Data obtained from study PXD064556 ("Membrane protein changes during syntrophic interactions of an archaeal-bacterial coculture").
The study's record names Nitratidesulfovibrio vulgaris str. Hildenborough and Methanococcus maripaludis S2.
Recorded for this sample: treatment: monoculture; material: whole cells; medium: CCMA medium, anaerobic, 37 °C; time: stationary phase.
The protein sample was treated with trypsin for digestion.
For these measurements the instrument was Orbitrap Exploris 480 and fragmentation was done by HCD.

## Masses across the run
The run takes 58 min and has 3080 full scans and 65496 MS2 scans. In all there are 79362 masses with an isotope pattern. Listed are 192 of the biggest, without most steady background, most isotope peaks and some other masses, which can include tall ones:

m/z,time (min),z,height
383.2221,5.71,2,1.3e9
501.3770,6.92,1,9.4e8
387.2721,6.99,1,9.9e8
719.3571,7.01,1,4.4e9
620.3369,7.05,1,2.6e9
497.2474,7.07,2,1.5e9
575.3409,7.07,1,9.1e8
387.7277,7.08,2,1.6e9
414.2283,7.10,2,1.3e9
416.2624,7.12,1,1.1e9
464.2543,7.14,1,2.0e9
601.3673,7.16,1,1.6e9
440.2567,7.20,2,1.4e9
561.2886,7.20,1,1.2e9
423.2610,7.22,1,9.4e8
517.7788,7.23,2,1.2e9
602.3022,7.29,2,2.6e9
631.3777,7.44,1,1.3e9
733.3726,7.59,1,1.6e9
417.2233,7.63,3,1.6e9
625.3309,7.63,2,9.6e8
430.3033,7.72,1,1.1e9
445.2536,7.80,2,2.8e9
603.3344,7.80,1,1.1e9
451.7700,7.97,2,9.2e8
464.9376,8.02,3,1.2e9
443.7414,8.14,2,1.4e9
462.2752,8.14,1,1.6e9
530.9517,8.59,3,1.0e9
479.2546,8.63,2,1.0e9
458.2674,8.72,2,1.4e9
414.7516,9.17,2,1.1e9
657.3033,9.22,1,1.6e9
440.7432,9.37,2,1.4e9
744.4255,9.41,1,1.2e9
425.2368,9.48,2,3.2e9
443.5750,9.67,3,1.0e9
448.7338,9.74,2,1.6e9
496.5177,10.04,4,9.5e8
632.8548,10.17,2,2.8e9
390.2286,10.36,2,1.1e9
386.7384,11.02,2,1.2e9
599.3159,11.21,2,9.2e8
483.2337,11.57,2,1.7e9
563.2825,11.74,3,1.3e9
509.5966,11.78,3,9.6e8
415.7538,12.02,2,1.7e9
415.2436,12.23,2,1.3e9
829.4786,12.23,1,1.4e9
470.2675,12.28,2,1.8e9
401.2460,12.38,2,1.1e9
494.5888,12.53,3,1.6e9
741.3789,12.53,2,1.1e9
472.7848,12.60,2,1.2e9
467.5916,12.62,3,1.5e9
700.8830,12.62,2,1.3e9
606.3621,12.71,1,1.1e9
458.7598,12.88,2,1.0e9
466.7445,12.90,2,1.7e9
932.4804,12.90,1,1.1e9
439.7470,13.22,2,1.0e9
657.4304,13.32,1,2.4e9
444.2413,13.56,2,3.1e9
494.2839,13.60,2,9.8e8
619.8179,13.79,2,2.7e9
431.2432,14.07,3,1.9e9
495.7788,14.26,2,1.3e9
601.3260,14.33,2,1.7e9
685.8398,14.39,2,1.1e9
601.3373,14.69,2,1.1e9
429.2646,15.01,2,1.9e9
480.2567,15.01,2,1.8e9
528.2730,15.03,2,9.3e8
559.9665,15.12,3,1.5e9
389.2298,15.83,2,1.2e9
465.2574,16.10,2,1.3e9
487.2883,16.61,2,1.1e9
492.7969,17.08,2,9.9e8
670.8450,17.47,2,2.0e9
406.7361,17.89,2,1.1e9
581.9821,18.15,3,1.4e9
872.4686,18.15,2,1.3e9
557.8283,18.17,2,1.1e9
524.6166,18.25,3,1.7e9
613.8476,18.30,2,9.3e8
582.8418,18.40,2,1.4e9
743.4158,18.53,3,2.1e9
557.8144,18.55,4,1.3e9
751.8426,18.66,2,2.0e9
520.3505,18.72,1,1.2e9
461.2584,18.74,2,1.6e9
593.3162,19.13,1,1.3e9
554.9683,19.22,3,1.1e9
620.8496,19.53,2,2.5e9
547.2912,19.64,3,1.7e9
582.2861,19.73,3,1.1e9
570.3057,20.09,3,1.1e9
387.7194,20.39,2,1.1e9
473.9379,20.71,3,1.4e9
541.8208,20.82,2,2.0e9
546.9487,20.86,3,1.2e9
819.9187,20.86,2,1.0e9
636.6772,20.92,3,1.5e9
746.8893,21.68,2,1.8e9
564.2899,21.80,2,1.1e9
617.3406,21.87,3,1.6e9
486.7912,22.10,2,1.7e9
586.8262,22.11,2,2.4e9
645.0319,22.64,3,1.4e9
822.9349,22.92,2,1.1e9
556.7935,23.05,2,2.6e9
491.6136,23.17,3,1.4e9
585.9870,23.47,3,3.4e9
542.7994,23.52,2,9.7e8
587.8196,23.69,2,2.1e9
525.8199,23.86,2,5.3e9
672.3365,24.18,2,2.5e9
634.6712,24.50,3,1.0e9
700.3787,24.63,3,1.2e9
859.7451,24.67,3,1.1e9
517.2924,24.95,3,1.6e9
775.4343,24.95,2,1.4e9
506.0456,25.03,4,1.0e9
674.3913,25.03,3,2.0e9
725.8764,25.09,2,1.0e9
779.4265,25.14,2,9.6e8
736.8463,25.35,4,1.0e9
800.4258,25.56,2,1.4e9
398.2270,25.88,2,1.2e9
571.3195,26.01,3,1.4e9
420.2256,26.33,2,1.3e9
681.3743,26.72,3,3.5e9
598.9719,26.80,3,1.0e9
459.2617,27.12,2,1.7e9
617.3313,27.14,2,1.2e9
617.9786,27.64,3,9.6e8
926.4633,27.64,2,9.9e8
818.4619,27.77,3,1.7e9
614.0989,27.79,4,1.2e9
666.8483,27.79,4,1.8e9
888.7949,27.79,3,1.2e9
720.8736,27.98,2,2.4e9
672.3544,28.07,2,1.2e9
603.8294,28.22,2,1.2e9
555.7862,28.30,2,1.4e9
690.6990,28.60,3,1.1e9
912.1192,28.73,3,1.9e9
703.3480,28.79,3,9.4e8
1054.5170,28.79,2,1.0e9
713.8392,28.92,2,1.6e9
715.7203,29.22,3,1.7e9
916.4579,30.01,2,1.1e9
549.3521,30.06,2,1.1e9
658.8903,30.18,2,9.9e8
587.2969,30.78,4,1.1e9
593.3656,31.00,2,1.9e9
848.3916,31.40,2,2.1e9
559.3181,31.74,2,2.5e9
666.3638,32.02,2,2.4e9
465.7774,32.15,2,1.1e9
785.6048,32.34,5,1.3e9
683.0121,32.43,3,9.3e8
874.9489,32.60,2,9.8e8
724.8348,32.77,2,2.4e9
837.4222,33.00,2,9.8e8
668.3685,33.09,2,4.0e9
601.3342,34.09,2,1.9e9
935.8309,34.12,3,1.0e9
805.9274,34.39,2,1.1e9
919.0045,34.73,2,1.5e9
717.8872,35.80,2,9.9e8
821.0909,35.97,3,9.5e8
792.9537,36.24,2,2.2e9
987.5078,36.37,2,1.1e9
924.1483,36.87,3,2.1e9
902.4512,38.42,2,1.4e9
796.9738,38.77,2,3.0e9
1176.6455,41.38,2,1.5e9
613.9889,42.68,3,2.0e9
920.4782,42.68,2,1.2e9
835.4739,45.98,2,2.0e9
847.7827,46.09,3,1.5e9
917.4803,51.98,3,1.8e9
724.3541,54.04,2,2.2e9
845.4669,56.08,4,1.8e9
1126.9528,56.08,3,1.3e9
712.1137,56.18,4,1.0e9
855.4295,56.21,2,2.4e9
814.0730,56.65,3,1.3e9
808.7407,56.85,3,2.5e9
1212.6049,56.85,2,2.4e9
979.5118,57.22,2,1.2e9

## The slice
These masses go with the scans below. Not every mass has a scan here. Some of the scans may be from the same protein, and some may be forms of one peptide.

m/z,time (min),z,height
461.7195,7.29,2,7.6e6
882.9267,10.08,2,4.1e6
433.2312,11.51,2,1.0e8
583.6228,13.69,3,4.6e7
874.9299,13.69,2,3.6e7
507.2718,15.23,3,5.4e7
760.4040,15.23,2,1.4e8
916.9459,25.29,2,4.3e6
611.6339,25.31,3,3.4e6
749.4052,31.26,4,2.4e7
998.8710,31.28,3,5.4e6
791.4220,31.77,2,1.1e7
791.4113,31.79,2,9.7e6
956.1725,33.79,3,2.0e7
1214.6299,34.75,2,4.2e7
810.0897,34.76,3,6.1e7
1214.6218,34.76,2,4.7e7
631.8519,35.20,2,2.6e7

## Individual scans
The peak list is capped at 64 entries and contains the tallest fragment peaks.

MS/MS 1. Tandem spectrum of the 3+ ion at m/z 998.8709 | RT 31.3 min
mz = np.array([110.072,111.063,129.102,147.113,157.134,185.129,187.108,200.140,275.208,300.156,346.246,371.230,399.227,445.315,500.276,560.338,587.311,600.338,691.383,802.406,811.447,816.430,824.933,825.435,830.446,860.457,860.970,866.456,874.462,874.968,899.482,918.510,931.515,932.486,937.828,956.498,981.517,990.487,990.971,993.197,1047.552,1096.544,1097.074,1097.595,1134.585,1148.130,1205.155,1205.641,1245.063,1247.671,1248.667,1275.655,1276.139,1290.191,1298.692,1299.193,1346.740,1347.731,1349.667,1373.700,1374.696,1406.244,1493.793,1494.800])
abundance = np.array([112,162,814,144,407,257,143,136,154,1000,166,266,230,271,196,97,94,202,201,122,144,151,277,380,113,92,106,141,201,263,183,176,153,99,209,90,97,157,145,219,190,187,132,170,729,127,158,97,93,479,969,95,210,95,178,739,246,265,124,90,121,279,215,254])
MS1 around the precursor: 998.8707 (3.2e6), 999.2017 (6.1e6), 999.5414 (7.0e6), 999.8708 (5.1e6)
First choice: ALDVTSNTLKDNTKFVISENIMDVAKK [50%]; or ALDVTSNTLKDNTKFVISENLMDVAKK [50%]
Mass alone cannot separate the I and L versions.
Marked peaks for the first candidate: 129.10 = y1-H2O+; 147.11 = y1+; 157.13 = a2+; 185.13 = b2+; 200.14 = AK internal; 275.21 = y2+; 300.16 = b3+; 346.25 = y3+; 371.23 = a4+; 399.23 = b4+; 445.32 = y4+; 500.28 = b5+; 560.34 = y5+; 587.31 = b6+; 691.38 = y6+; 811.45 = y14++; 824.93 = b15++; 825.44 = b15++ isotope; 874.46 = b16++; 874.97 = b16++ isotope; 918.51 = y8+; 993.20 = precursor-NH3+++; 1047.55 = y9+; 1134.59 = y10+; 1247.67 = y11+; 1275.66 = b23++; 1298.69 = y23++; 1346.74 = y12+; 1373.70 = b13+; 1374.70 = b13+ isotope; 1493.79 = y13+; 1494.80 = y13+ isotope

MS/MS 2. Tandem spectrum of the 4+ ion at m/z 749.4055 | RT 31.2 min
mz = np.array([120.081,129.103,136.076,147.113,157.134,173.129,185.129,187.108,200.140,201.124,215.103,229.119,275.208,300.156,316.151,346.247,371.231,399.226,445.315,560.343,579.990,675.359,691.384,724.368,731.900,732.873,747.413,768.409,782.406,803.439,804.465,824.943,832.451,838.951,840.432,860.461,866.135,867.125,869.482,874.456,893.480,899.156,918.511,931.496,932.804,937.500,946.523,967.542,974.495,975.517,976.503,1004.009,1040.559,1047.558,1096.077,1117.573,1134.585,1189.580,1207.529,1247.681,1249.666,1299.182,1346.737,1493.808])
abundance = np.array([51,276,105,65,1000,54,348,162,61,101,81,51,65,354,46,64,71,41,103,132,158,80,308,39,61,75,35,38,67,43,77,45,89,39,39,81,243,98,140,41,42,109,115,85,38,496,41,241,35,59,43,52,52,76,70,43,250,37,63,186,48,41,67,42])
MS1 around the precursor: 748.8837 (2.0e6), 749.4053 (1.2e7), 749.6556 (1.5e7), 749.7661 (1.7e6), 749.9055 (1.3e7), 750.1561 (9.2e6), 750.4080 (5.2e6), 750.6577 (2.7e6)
First choice: ALDVTSNTLKDNTKFVISENIMDVAKK [50%]; or ALDVTSNTLKDNTKFVISENLMDVAKK [50%]
Mass alone cannot separate the I and L versions.
Marked peaks for the first candidate: 120.08 = imm F; 129.10 = y1-H2O+; 147.11 = y1+; 157.13 = a2+; 173.13 = VT-CO internal; 185.13 = b2+; 187.11 = DV-CO internal; 200.14 = AK internal; 201.12 = VT internal; 215.10 = DV internal; 229.12 = LD internal; 275.21 = y2+; 300.16 = b3+; 316.15 = DVT internal; 346.25 = y3+; 371.23 = a4+; 399.23 = b4+; 445.32 = y4+; 560.34 = y5+; 691.38 = y6+; 747.41 = y13++; 803.44 = y21+++; 804.47 = y7+; 824.94 = b15++; 832.45 = y22+++; 866.14 = y23+++; 874.46 = b16++; 899.16 = y24+++; 918.51 = y8+; 937.50 = y25+++; 976.50 = y17++; 1040.56 = y18++; 1047.56 = y9+; 1096.08 = b20++; 1117.57 = y10-NH3+; 1134.59 = y10+; 1247.68 = y11+; 1346.74 = y12+; 1493.81 = y13+

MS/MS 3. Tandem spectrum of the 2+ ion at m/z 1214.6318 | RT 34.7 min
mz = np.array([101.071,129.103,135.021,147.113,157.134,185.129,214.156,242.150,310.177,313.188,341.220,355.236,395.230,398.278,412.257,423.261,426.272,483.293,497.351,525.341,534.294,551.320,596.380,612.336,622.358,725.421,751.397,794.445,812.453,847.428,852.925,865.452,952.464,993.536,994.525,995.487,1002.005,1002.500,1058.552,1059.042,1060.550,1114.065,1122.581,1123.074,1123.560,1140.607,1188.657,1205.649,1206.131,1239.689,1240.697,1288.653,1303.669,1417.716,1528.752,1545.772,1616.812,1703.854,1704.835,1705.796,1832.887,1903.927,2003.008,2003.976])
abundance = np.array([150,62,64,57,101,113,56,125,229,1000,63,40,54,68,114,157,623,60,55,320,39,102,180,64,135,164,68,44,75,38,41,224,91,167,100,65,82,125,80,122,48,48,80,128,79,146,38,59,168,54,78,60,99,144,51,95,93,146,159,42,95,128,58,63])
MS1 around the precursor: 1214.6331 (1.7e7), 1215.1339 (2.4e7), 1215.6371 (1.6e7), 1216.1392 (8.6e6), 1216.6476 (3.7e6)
First choice: AIQIVAESAQNYFKNEAQLYK [99%]
Marked peaks: 101.07 = imm Q; 129.10 = y1-H2O+; 147.11 = y1+; 157.13 = a2+; 185.13 = b2+; 214.16 = IQ-CO internal; 242.15 = IQ internal; 310.18 = y2+; 313.19 = b3+; 341.22 = QIV internal; 355.24 = IQI internal; 398.28 = a4+; 412.26 = QIVA internal; 423.26 = y3+; 426.27 = b4+; 525.34 = b5+; 534.29 = y4-NH3+; 551.32 = y4+; 596.38 = b6+; 622.36 = y5+; 725.42 = b7+; 751.40 = y6+; 794.45 = b8-H2O+; 812.45 = b8+; 847.43 = y7-H2O+; 952.46 = y16++; 993.54 = y8+; 994.53 = b10-NH3+; 1002.01 = y17++; 1002.50 = y17++ isotope; 1114.07 = y19-NH3++; 1122.58 = y19++; 1123.07 = y19++ isotope; 1140.61 = y9+; 1288.65 = b12+; 1303.67 = y10+; 1417.72 = y11+; 1528.75 = y12-NH3+; 1545.77 = y12+; 1616.81 = y13+; 1703.85 = y14+; 1832.89 = y15+; 1903.93 = y16+; 2003.01 = y17+

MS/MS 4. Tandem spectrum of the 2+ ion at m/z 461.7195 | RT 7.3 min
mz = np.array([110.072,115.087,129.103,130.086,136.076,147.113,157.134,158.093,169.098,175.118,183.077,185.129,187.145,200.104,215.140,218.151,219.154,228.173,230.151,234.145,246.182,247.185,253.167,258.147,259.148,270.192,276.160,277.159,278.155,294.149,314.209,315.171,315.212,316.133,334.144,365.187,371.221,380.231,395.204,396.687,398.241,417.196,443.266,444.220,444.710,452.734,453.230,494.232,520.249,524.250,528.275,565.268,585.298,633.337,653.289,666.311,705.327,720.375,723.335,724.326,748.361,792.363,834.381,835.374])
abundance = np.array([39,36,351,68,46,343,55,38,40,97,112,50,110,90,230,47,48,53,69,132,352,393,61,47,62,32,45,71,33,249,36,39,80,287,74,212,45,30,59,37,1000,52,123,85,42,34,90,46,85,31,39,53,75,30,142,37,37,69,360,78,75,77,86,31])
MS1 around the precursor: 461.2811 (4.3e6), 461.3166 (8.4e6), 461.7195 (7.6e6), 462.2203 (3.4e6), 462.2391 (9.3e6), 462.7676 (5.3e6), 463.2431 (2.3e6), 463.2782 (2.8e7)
First choice: AQGTAESMK [99%]
Marked peaks: 129.10 = y1-H2O+; 130.09 = y1-NH3+; 147.11 = y1+; 183.08 = b2-NH3+; 200.10 = b2+; 278.16 = y2+; 365.19 = y3+; 417.20 = y8-H2O++; 494.23 = y4+; 565.27 = y5+; 666.31 = y6+; 705.33 = y7-H2O+; 723.34 = y7+; 834.38 = y8-NH3+
Probably co-isolated: LREEGYR (2+, m/z 461.74): 175.12 = y1+; 270.19 = b2+; 395.20 = y3+; 524.25 = y4+; 585.30 = b5+; 653.29 = y5+; 748.36 = b6+

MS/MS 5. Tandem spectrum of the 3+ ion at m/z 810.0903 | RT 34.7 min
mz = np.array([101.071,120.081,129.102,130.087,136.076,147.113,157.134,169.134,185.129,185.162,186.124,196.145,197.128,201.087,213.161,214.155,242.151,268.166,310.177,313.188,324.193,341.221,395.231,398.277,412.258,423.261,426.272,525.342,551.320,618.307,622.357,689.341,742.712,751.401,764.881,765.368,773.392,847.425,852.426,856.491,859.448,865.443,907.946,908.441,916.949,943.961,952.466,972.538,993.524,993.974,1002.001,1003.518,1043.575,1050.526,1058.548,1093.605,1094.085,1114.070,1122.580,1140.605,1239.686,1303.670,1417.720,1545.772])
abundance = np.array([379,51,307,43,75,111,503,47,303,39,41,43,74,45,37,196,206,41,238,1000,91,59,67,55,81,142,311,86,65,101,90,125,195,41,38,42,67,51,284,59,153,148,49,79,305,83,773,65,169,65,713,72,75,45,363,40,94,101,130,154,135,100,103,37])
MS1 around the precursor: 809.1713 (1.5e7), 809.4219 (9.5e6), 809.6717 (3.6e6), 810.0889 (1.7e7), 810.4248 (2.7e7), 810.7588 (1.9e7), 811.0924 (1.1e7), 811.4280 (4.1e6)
Same neutral mass as scan 3, at another charge and at about the same time. Recurring here: scan 3's y6+, y9+, y10+, y11+, y12+, y16++, y17++ and y19++.
First choice: AIQIVAESAQNYFKNEAQLYK [99%]
Marked peaks: 101.07 = imm Q; 120.08 = imm F; 129.10 = y1-H2O+; 130.09 = y1-NH3+; 136.08 = imm Y; 147.11 = y1+; 157.13 = a2+; 185.13 = b2+; 201.09 = AE internal; 213.16 = IV internal; 214.16 = IQ-CO internal; 242.15 = IQ internal; 310.18 = y2+; 313.19 = b3+; 341.22 = QIV internal; 398.28 = a4+; 412.26 = QIVA internal; 423.26 = y3+; 426.27 = b4+; 525.34 = b5+; 551.32 = y4+; 622.36 = y5+; 751.40 = y6+; 764.88 = y12-NH3++; 773.39 = y12++; 847.43 = y7-H2O+; 852.43 = y14++; 865.44 = y7+; 907.95 = y15-H2O++; 908.44 = y15-NH3++; 916.95 = y15++; 943.96 = y16-NH3++; 952.47 = y16++; 1002.00 = y17++; 1058.55 = y18++; 1122.58 = y19++; 1140.61 = y9+; 1303.67 = y10+; 1417.72 = y11+; 1545.77 = y12+
Probably co-isolated: KIADLSLDFGKPVALGIAGPGMTR (3+, m/z 809.79): 618.31 = y6+; 689.34 = y7+; 859.45 = y9+; 972.54 = y10+; 1043.58 = y11+; 1239.69 = y13+

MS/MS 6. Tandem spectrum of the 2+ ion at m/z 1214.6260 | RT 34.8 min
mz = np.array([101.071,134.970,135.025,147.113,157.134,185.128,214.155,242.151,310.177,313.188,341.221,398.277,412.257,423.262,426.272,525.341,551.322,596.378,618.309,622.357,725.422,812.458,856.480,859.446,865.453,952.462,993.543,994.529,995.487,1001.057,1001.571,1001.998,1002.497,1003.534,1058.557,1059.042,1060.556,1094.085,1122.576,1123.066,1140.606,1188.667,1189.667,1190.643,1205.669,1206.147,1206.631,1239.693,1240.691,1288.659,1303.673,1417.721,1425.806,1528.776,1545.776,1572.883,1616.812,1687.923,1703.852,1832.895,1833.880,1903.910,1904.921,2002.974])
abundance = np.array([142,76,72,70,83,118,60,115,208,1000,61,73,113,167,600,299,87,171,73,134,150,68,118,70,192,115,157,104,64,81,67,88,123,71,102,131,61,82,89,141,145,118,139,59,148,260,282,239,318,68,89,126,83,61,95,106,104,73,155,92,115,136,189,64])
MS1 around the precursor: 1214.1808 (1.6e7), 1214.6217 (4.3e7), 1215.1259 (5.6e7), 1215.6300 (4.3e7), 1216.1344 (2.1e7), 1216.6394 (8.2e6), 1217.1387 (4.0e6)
Same precursor as scan 3 and at about the same time. Recurring here: scan 3's y13+, y14+, y15+, y16+, y16++, y17+, y17++ and y19++.
First choice: AIQIVAESAQNYFKNEAQLYK [90%]
Marked peaks: 101.07 = imm Q; 147.11 = y1+; 157.13 = a2+; 185.13 = b2+; 214.16 = IQ-CO internal; 242.15 = IQ internal; 310.18 = y2+; 313.19 = b3+; 341.22 = QIV internal; 398.28 = a4+; 412.26 = QIVA internal; 423.26 = y3+; 426.27 = b4+; 525.34 = b5+; 551.32 = y4+; 596.38 = b6+; 622.36 = y5+; 725.42 = b7+; 812.46 = b8+; 865.45 = y7+; 952.46 = y16++; 993.54 = y8+; 994.53 = b10-NH3+; 1002.00 = y17++; 1002.50 = y17++ isotope; 1058.56 = y18++; 1122.58 = y19++; 1140.61 = y9+; 1288.66 = b12+; 1303.67 = y10+; 1417.72 = y11+; 1545.78 = y12+; 1616.81 = y13+; 1703.85 = y14+; 1832.90 = y15+; 1903.91 = y16+; 1904.92 = y16+ isotope; 2002.97 = y17+

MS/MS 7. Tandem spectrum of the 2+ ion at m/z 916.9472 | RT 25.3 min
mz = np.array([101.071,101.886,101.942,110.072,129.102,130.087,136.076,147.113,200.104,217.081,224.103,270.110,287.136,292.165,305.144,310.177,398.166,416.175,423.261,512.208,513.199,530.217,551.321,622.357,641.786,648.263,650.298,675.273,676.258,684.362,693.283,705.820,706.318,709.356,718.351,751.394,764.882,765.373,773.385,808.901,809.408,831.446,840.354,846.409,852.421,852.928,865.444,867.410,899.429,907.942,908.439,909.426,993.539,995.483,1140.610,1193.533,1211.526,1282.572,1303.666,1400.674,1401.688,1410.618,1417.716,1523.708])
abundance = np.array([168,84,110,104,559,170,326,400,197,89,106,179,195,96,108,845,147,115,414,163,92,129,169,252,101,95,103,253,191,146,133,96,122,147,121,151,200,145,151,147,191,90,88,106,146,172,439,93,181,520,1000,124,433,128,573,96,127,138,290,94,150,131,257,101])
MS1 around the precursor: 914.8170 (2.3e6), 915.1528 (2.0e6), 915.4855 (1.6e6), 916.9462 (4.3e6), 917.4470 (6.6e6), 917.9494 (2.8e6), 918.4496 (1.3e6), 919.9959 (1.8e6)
Compared with scan 6, the neutral mass is about 595.36 Da lighter. The peaks in common include that scan's y3+, y4+, y5+, y7+, y8+, y9+, y10+ and y11+.
First choice: ESAQNYFKNEAQLYK [99%]
Marked peaks: 101.07 = imm Q; 129.10 = y1-H2O+; 130.09 = y1-NH3+; 136.08 = imm Y; 147.11 = y1+; 200.10 = AQ internal; 217.08 = b2+; 270.11 = b3-H2O+; 287.14 = SAQ internal; 292.17 = y2-H2O+; 310.18 = y2+; 398.17 = b4-H2O+; 416.18 = b4+; 423.26 = y3+; 512.21 = b5-H2O+; 513.20 = b5-NH3+; 530.22 = b5+; 551.32 = y4+; 622.36 = y5+; 641.79 = b11++; 675.27 = b6-H2O+; 676.26 = b6-NH3+; 693.28 = b6+; 705.82 = b12++; 706.32 = b12++ isotope; 709.36 = y11++; 751.39 = y6+; 764.88 = y12-NH3++; 773.39 = y12++; 808.90 = y13++; 809.41 = y13++ isotope; 840.35 = b7+; 852.42 = y14++; 852.93 = y14++ isotope; 865.44 = y7+; 907.94 = precursor-H2O++; 908.44 = precursor-NH3++; 993.54 = y8+; 1140.61 = y9+; 1193.53 = b10-H2O+; 1211.53 = b10+; 1282.57 = b11+; 1303.67 = y10+; 1400.67 = y11-NH3+; 1401.69 = y11-NH3+ isotope; 1410.62 = b12+; 1417.72 = y11+; 1523.71 = b13+

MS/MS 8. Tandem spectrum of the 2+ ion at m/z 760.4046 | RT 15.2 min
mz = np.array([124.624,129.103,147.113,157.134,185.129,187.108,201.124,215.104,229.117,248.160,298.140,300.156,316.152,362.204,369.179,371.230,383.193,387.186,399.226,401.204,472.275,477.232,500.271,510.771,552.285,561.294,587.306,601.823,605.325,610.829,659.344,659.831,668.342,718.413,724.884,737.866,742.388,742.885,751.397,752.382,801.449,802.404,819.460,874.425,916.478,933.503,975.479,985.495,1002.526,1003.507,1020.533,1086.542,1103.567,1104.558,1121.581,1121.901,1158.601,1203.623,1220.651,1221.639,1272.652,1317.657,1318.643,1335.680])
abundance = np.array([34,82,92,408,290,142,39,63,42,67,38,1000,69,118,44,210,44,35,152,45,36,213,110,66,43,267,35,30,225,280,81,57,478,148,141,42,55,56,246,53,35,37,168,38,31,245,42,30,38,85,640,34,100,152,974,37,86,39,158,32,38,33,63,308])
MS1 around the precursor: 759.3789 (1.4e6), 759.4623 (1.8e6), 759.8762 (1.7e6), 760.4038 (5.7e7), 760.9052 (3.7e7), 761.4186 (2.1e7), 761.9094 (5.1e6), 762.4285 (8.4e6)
First choice: ALDVTSNTLKDNTK [99%]
Marked peaks: 129.10 = y1-H2O+; 147.11 = y1+; 157.13 = a2+; 185.13 = b2+; 187.11 = DV-CO internal; 201.12 = VT internal; 215.10 = DV internal; 229.12 = LD internal; 248.16 = y2+; 298.14 = DVT-H2O internal; 300.16 = b3+; 316.15 = DVT internal; 362.20 = y3+; 371.23 = a4+; 399.23 = b4+; 472.28 = a5+; 477.23 = y4+; 500.27 = b5+; 510.77 = y9++; 552.29 = y10-H2O++; 561.29 = y10++; 587.31 = b6+; 601.82 = y11-H2O++; 605.33 = y5+; 610.83 = y11++; 659.83 = y12-NH3++; 668.34 = y12++; 718.41 = y6+; 724.88 = y13++; 751.40 = precursor-H2O++; 801.45 = y7-H2O+; 819.46 = y7+; 916.48 = y8-NH3+; 933.50 = y8+; 1002.53 = y9-H2O+; 1003.51 = y9-NH3+; 1020.53 = y9+; 1103.57 = y10-H2O+; 1104.56 = y10-NH3+; 1121.58 = y10+; 1158.60 = b11+; 1203.62 = y11-NH3+; 1220.65 = y11+; 1272.65 = b12+; 1317.66 = y12-H2O+; 1318.64 = y12-NH3+; 1335.68 = y12+

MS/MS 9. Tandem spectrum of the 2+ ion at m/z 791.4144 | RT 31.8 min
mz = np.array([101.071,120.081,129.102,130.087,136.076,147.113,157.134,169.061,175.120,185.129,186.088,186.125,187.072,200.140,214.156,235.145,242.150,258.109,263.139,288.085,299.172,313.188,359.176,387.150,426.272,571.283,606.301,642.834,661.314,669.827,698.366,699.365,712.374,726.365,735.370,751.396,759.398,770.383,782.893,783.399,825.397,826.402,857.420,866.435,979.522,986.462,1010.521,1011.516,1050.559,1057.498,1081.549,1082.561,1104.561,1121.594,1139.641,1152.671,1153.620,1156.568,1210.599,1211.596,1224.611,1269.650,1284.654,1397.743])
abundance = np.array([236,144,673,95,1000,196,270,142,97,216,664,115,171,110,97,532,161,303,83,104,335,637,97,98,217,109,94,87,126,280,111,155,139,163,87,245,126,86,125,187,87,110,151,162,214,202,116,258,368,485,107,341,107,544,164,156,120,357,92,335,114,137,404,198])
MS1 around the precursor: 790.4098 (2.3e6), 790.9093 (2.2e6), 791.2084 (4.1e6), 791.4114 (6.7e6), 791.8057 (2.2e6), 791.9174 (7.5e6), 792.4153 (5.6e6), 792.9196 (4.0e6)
Against scan 6, this peptide measures about 846.42 Da lighter. Recurring here: that scan's b2+, b3+, b4+ and y1+. Shifted by that mass: that scan's y13+ to 770.38 (y6+ here), y14+ to 857.42 (y7+ here), y15+ to 986.46 (y8+ here), y16+ to 1057.50 (y9+ here), y17+ to 1156.57 (y10+ here).
First choice: AIQIVAESAQNYFK [90%]
Marked peaks: 101.07 = imm Q; 120.08 = imm F; 129.10 = y1-H2O+; 130.09 = y1-NH3+; 136.08 = imm Y; 147.11 = y1+; 157.13 = a2+; 185.13 = b2+; 313.19 = b3+; 426.27 = b4+; 571.28 = y4+; 699.37 = y12++; 770.38 = y6+; 857.42 = y7+; 986.46 = y8+; 1057.50 = y9+; 1156.57 = y10+; 1269.65 = y11+

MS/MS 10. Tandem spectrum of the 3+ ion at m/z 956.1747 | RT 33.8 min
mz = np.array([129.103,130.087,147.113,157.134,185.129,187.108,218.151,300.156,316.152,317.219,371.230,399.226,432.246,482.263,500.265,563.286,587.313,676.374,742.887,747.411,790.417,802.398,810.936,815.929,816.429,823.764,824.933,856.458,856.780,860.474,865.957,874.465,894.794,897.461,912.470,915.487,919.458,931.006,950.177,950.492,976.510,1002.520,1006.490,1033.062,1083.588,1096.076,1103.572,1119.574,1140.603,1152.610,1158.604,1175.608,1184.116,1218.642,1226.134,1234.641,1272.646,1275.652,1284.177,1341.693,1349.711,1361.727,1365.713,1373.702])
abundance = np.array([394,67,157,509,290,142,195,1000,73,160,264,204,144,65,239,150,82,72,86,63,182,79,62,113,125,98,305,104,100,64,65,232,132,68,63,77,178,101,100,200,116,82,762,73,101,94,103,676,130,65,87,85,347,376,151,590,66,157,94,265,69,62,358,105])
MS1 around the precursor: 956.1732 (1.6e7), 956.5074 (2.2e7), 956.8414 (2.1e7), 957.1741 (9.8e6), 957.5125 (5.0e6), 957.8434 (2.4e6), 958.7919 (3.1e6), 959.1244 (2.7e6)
First choice: ALDVTSNTLKDNTKFVISENIMDVAK [50%]; or ALDVTSNTLKDNTKFVISENLMDVAK [50%]
Mass alone cannot separate the I and L versions.
Marked peaks for the first candidate: 129.10 = y1-H2O+; 130.09 = y1-NH3+; 147.11 = y1+; 157.13 = a2+; 185.13 = b2+; 218.15 = y2+; 300.16 = b3+; 316.15 = DVT internal; 317.22 = y3+; 371.23 = a4+; 399.23 = b4+; 432.25 = y4+; 482.26 = b5-H2O+; 563.29 = y5+; 676.37 = y6+; 742.89 = b14-NH3++; 747.41 = y13++; 790.42 = y7+; 802.40 = b8+; 815.93 = b15-H2O++; 816.43 = b15-NH3++; 824.93 = b15++; 856.46 = y23+++; 865.96 = b16-NH3++; 874.47 = b16++; 894.79 = y24+++; 897.46 = b9-H2O+; 912.47 = y16++; 915.49 = b9+; 919.46 = y8+; 931.01 = b17++; 950.18 = precursor-H2O+++; 950.49 = precursor-NH3+++; 976.51 = y17++; 1006.49 = y9+; 1033.06 = y18++; 1083.59 = y19++; 1096.08 = b20++; 1119.57 = y10+; 1140.60 = y20++; 1152.61 = b21++; 1158.60 = b11+; 1175.61 = y21-NH3++; 1184.12 = y21++; 1218.64 = y11+; 1226.13 = y22-NH3++; 1234.64 = y22++; 1272.65 = b12+; 1275.65 = b23++; 1284.18 = y23++; 1341.69 = y24++; 1365.71 = y12+; 1373.70 = b13+

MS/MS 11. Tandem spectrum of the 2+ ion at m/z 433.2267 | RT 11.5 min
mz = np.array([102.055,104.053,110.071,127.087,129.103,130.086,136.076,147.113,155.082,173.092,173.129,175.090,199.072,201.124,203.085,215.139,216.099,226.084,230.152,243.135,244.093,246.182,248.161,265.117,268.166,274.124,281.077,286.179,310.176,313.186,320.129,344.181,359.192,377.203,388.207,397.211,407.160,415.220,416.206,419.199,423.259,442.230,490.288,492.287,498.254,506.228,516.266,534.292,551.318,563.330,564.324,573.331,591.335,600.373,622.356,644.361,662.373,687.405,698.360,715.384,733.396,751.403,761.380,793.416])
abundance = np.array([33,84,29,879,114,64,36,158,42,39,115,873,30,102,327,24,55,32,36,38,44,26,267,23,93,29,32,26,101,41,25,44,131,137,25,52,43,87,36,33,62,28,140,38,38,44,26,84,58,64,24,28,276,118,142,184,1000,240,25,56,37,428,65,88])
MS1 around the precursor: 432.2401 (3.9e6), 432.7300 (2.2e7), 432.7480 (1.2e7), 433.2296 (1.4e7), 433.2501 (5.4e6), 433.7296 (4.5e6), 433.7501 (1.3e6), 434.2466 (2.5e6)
Relative to scan 7, this peptide measures about 967.44 Da lighter. Shared peaks include scan 7's y1+, y2+, y3+, y4+, y5+ and y6+.
First choice: NEAQLYK [99%]
Marked peaks: 102.06 = imm E; 129.10 = y1-H2O+; 130.09 = y1-NH3+; 136.08 = imm Y; 147.11 = y1+; 216.10 = a2+; 226.08 = b2-H2O+; 244.09 = b2+; 310.18 = y2+; 423.26 = y3+; 534.29 = y4-NH3+; 551.32 = y4+; 622.36 = y5+; 751.40 = y6+

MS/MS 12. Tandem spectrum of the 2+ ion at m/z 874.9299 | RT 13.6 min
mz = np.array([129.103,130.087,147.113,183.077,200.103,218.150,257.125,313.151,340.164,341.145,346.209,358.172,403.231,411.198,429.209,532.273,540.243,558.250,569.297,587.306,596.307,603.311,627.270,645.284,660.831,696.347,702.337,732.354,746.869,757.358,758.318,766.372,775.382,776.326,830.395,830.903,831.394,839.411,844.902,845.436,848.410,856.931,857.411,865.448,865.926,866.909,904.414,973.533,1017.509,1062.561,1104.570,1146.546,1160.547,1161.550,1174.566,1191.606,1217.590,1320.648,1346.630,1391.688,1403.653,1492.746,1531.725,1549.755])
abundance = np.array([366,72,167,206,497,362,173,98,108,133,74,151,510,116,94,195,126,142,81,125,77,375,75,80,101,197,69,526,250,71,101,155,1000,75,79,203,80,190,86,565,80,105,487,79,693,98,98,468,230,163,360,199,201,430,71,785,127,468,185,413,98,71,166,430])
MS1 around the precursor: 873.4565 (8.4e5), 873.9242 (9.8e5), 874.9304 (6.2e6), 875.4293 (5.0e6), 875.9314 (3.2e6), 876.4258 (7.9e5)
Compared with scan 4, the neutral mass is about 826.42 Da heavier. Recurring here: scan 4's b2+ and y1+. Shifted by that mass: scan 4's y2+ to 1104.57 (y10+ here), y3+ to 1191.61 (y11+ here), y4+ to 1320.65 (y12+ here), y5+ to 1391.69 (y13+ here), y6+ to 1492.75 (y14+ here).
First choice: AQGTAESMKIEAEGQAK [99%]
Marked peaks: 129.10 = y1-H2O+; 130.09 = y1-NH3+; 147.11 = y1+; 183.08 = b2-NH3+; 200.10 = b2+; 218.15 = y2+; 257.13 = b3+; 340.16 = b4-H2O+; 341.15 = b4-NH3+; 346.21 = y3+; 358.17 = b4+; 403.23 = y4+; 411.20 = b5-H2O+; 429.21 = b5+; 532.27 = y5+; 540.24 = b6-H2O+; 558.25 = b6+; 587.31 = y11-H2O++; 596.31 = y11++; 603.31 = y6+; 627.27 = b7-H2O+; 645.28 = b7+; 660.83 = y12++; 696.35 = y13++; 732.35 = y7+; 746.87 = y14++; 757.36 = b15-H2O++; 758.32 = b8-H2O+; 766.37 = y15-H2O++; 775.38 = y15++; 776.33 = b8+; 830.90 = y16-NH3++; 839.41 = y16++; 845.44 = y8+; 865.93 = precursor-H2O++; 904.41 = b9+; 973.53 = y9+; 1017.51 = b10+; 1104.57 = y10+; 1146.55 = b11+; 1191.61 = y11+; 1217.59 = b12+; 1320.65 = y12+; 1346.63 = b13+; 1391.69 = y13+; 1403.65 = b14+; 1492.75 = y14+; 1549.76 = y15+

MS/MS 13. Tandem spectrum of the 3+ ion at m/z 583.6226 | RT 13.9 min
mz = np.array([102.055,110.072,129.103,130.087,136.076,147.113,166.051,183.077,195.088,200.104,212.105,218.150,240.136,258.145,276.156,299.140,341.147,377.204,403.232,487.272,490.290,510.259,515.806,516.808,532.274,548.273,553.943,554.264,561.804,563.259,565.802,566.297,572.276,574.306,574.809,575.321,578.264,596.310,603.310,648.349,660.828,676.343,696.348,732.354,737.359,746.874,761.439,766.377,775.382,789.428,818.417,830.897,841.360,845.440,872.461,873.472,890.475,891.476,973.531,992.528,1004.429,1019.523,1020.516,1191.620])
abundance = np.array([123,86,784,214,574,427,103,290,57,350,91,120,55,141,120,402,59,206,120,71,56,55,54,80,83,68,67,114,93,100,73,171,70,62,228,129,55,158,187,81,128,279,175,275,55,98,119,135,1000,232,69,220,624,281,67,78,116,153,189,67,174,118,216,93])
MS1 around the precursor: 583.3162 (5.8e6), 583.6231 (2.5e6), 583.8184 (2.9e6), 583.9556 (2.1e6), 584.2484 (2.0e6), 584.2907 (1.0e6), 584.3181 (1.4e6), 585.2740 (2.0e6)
Same neutral mass as scan 12, at another charge and at about the same time. Shared peaks include that scan's y8+, y9+, y11+, y11++, y12++, y13++, y14++ and y15++.
First choice: AQGTAESMKIEAEGQAK [99%]
Marked peaks: 102.06 = imm E; 129.10 = y1-H2O+; 130.09 = y1-NH3+; 147.11 = y1+; 183.08 = b2-NH3+; 200.10 = b2+; 218.15 = y2+; 341.15 = b4-NH3+; 403.23 = y4+; 487.27 = y9++; 532.27 = y5+; 596.31 = y11++; 603.31 = y6+; 660.83 = y12++; 696.35 = y13++; 732.35 = y7+; 746.87 = y14++; 766.38 = y15-H2O++; 775.38 = y15++; 830.90 = y16-NH3++; 845.44 = y8+; 973.53 = y9+; 1191.62 = y11+
Probably co-isolated: GRGEYIITEK (2+, m/z 583.31): 276.16 = y2+; 377.20 = y3+; 490.29 = y4+; 563.26 = b5+; 676.34 = b6+; 789.43 = b7+; 890.48 = b8+; 1019.52 = b9+

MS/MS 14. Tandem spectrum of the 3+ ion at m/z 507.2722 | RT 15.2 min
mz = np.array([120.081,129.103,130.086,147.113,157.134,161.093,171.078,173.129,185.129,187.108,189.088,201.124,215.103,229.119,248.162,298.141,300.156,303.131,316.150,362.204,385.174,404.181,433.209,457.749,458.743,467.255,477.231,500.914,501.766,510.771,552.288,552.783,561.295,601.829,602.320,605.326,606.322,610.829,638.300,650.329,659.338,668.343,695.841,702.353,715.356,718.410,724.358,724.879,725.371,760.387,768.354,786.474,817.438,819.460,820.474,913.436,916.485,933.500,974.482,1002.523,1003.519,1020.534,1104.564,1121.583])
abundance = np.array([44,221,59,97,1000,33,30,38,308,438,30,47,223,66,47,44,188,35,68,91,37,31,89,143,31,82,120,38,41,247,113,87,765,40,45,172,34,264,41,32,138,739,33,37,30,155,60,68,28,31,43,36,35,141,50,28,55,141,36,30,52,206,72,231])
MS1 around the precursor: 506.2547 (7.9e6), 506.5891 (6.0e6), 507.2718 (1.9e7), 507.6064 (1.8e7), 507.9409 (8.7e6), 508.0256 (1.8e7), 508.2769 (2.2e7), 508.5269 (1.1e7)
Same neutral mass as scan 8, in a different charge state and at about the same time. The peaks in common include scan 8's y8+, y9+, y9++, y10+, y10++, y11++, y12++ and y13++.
First choice: ALDVTSNTLKDNTK [99%]
Marked peaks: 129.10 = y1-H2O+; 130.09 = y1-NH3+; 147.11 = y1+; 157.13 = a2+; 161.09 = TS-CO internal; 171.08 = TS-H2O internal; 173.13 = VT-CO internal; 185.13 = b2+; 187.11 = DV-CO internal; 189.09 = TS internal; 201.12 = VT internal; 215.10 = DV internal; 229.12 = LD internal; 248.16 = y2+; 298.14 = DVT-H2O internal; 300.16 = b3+; 303.13 = TSN internal; 316.15 = DVT internal; 362.20 = y3+; 404.18 = TSNT internal; 458.74 = y8-NH3++; 467.26 = y8++; 477.23 = y4+; 501.77 = y9-H2O++; 510.77 = y9++; 552.29 = y10-H2O++; 552.78 = y10-NH3++; 561.30 = y10++; 601.83 = y11-H2O++; 602.32 = y11-NH3++; 605.33 = y5+; 610.83 = y11++; 659.34 = y12-H2O++; 668.34 = y12++; 718.41 = y6+; 724.88 = y13++; 819.46 = y7+; 933.50 = y8+; 1002.52 = y9-H2O+; 1020.53 = y9+; 1104.56 = y10-NH3+; 1121.58 = y10+

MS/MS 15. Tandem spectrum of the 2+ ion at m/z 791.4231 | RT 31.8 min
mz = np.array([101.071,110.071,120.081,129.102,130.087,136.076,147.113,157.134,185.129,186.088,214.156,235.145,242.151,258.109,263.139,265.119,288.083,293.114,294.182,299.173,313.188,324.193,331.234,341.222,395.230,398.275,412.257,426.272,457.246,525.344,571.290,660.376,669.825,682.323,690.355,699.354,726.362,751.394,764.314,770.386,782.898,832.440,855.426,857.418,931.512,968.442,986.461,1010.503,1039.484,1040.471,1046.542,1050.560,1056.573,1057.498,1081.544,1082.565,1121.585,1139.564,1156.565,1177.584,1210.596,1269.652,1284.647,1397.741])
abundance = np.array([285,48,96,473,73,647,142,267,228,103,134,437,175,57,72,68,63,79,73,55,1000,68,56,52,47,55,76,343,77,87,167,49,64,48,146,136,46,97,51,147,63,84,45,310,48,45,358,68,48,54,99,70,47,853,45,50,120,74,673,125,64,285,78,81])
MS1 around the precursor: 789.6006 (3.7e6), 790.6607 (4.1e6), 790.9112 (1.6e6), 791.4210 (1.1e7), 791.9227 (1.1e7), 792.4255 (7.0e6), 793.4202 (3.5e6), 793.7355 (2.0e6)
The same precursor as scan 9 and at about the same time. The peaks in common include that scan's y1+, y4+, y6+, y7+, y8+, y9+, y10+ and y11+.
First choice: AIQIVAESAQNYFK [99%]
Marked peaks: 101.07 = imm Q; 120.08 = imm F; 129.10 = y1-H2O+; 130.09 = y1-NH3+; 136.08 = imm Y; 147.11 = y1+; 157.13 = a2+; 185.13 = b2+; 214.16 = IQ-CO internal; 242.15 = IQ internal; 294.18 = y2+; 313.19 = b3+; 341.22 = QIV internal; 398.28 = a4+; 412.26 = QIVA internal; 426.27 = b4+; 457.25 = y3+; 525.34 = b5+; 571.29 = y4+; 682.32 = y5-NH3+; 690.36 = y12-H2O++; 699.35 = y5+; 770.39 = y6+; 857.42 = y7+; 968.44 = y8-H2O+; 986.46 = y8+; 1039.48 = y9-H2O+; 1040.47 = y9-NH3+; 1057.50 = y9+; 1156.57 = y10+; 1269.65 = y11+

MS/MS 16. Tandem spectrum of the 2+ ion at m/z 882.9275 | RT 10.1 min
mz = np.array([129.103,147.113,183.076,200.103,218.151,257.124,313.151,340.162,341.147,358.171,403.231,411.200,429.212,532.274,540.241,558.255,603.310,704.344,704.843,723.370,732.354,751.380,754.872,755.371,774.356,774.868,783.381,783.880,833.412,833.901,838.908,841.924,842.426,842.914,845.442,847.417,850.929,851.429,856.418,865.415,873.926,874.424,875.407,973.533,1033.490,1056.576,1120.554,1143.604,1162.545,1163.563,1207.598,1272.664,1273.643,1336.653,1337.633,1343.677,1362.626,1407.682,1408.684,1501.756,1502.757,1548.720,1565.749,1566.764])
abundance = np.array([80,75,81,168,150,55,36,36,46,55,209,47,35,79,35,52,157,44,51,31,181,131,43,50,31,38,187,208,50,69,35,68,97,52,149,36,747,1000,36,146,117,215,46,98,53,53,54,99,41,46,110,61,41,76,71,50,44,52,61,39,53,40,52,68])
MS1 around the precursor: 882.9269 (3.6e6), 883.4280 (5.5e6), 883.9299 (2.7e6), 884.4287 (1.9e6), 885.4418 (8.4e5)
Against scan 13, the neutral mass is about 15.99 Da heavier. Recurring here: that scan's y1+, y2+, y4+, y5+, y6+, y7+, y8+ and y9+. Moved by the same mass, divided by the ion's charge: that scan's y11+ to 1207.60, y13++ to 704.34, y14++ to 754.87, y15++ to 783.38.
First choice: AQGTAESM(+15.99)KIEAEGQAK [99%]
Marked peaks: 129.10 = y1-H2O+; 147.11 = y1+; 183.08 = b2-NH3+; 200.10 = b2+; 218.15 = y2+; 257.12 = b3+; 340.16 = b4-H2O+; 341.15 = b4-NH3+; 358.17 = b4+; 403.23 = y4+; 411.20 = b5-H2O+; 429.21 = b5+; 532.27 = y5+; 540.24 = b6-H2O+; 558.26 = b6+; 603.31 = y6+; 704.34 = y13++; 704.84 = y13++ isotope; 732.35 = y7+; 751.38 = y15-CH4SO++; 754.87 = y14++; 755.37 = y14++ isotope; 774.36 = b15++; 774.87 = y15-NH3++; 783.38 = y15++; 783.88 = y15++ isotope; 845.44 = y8+; 847.42 = y16++; 850.93 = precursor-CH4SO++; 851.43 = precursor-CH4SO++ isotope; 856.42 = b9-CH4SO+; 873.93 = precursor-H2O++; 874.42 = precursor-H2O++ isotope; 973.53 = y9+; 1033.49 = b10+; 1056.58 = y10-CH4SO+; 1143.60 = y11-CH4SO+; 1162.55 = b11+; 1207.60 = y11+; 1336.65 = y12+; 1343.68 = y13-CH4SO+; 1362.63 = b13+; 1407.68 = y13+; 1408.68 = y13+ isotope; 1501.76 = y15-CH4SO+; 1502.76 = y15-CH4SO+ isotope; 1548.72 = y15-NH3+; 1565.75 = y15+; 1566.76 = y15+ isotope

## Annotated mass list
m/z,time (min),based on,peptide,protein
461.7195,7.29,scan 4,AQGTAESMK,Band 7 protein:Stomatin (Q6LYF5)
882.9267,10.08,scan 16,AQGTAESM(+15.99)KIEAEGQAK,Band 7 protein:Stomatin (Q6LYF5)
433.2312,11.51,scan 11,NEAQLYK,Band 7 protein:Stomatin (Q6LYF5)
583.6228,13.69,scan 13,AQGTAESMKIEAEGQAK,Band 7 protein:Stomatin (Q6LYF5)
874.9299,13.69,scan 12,AQGTAESMKIEAEGQAK,Band 7 protein:Stomatin (Q6LYF5)
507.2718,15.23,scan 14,ALDVTSNTLKDNTK,Band 7 protein:Stomatin (Q6LYF5)
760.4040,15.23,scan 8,ALDVTSNTLKDNTK,Band 7 protein:Stomatin (Q6LYF5)
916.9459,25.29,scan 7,ESAQNYFKNEAQLYK,Band 7 protein:Stomatin (Q6LYF5)
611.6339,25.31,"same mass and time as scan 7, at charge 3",ESAQNYFKNEAQLYK,Band 7 protein:Stomatin (Q6LYF5)
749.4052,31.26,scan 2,ALDVTSNTLKDNTKFVISENIMDVAKK (I or L uncertain),Band 7 protein:Stomatin (Q6LYF5)
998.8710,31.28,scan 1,ALDVTSNTLKDNTKFVISENIMDVAKK (I or L uncertain),Band 7 protein:Stomatin (Q6LYF5)
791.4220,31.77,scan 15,AIQIVAESAQNYFK,Band 7 protein:Stomatin (Q6LYF5)
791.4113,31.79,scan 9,AIQIVAESAQNYFK,Band 7 protein:Stomatin (Q6LYF5)
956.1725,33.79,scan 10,ALDVTSNTLKDNTKFVISENIMDVAK (I or L uncertain),Band 7 protein:Stomatin (Q6LYF5)
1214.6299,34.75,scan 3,AIQIVAESAQNYFKNEAQLYK,Band 7 protein:Stomatin (Q6LYF5)
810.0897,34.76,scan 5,AIQIVAESAQNYFKNEAQLYK,Band 7 protein:Stomatin (Q6LYF5)
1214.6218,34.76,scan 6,AIQIVAESAQNYFKNEAQLYK,Band 7 protein:Stomatin (Q6LYF5)
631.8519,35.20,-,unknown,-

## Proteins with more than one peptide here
- Scans 1, 2, 3, 4, 5, 6, 7, 8, 9, 10, 11, 12, 13, 14, 15 and 16: 9 peptides of Band 7 protein:Stomatin (MMP1036, Q6LYF5). These scans cover residues 200-264 of its 268 residues.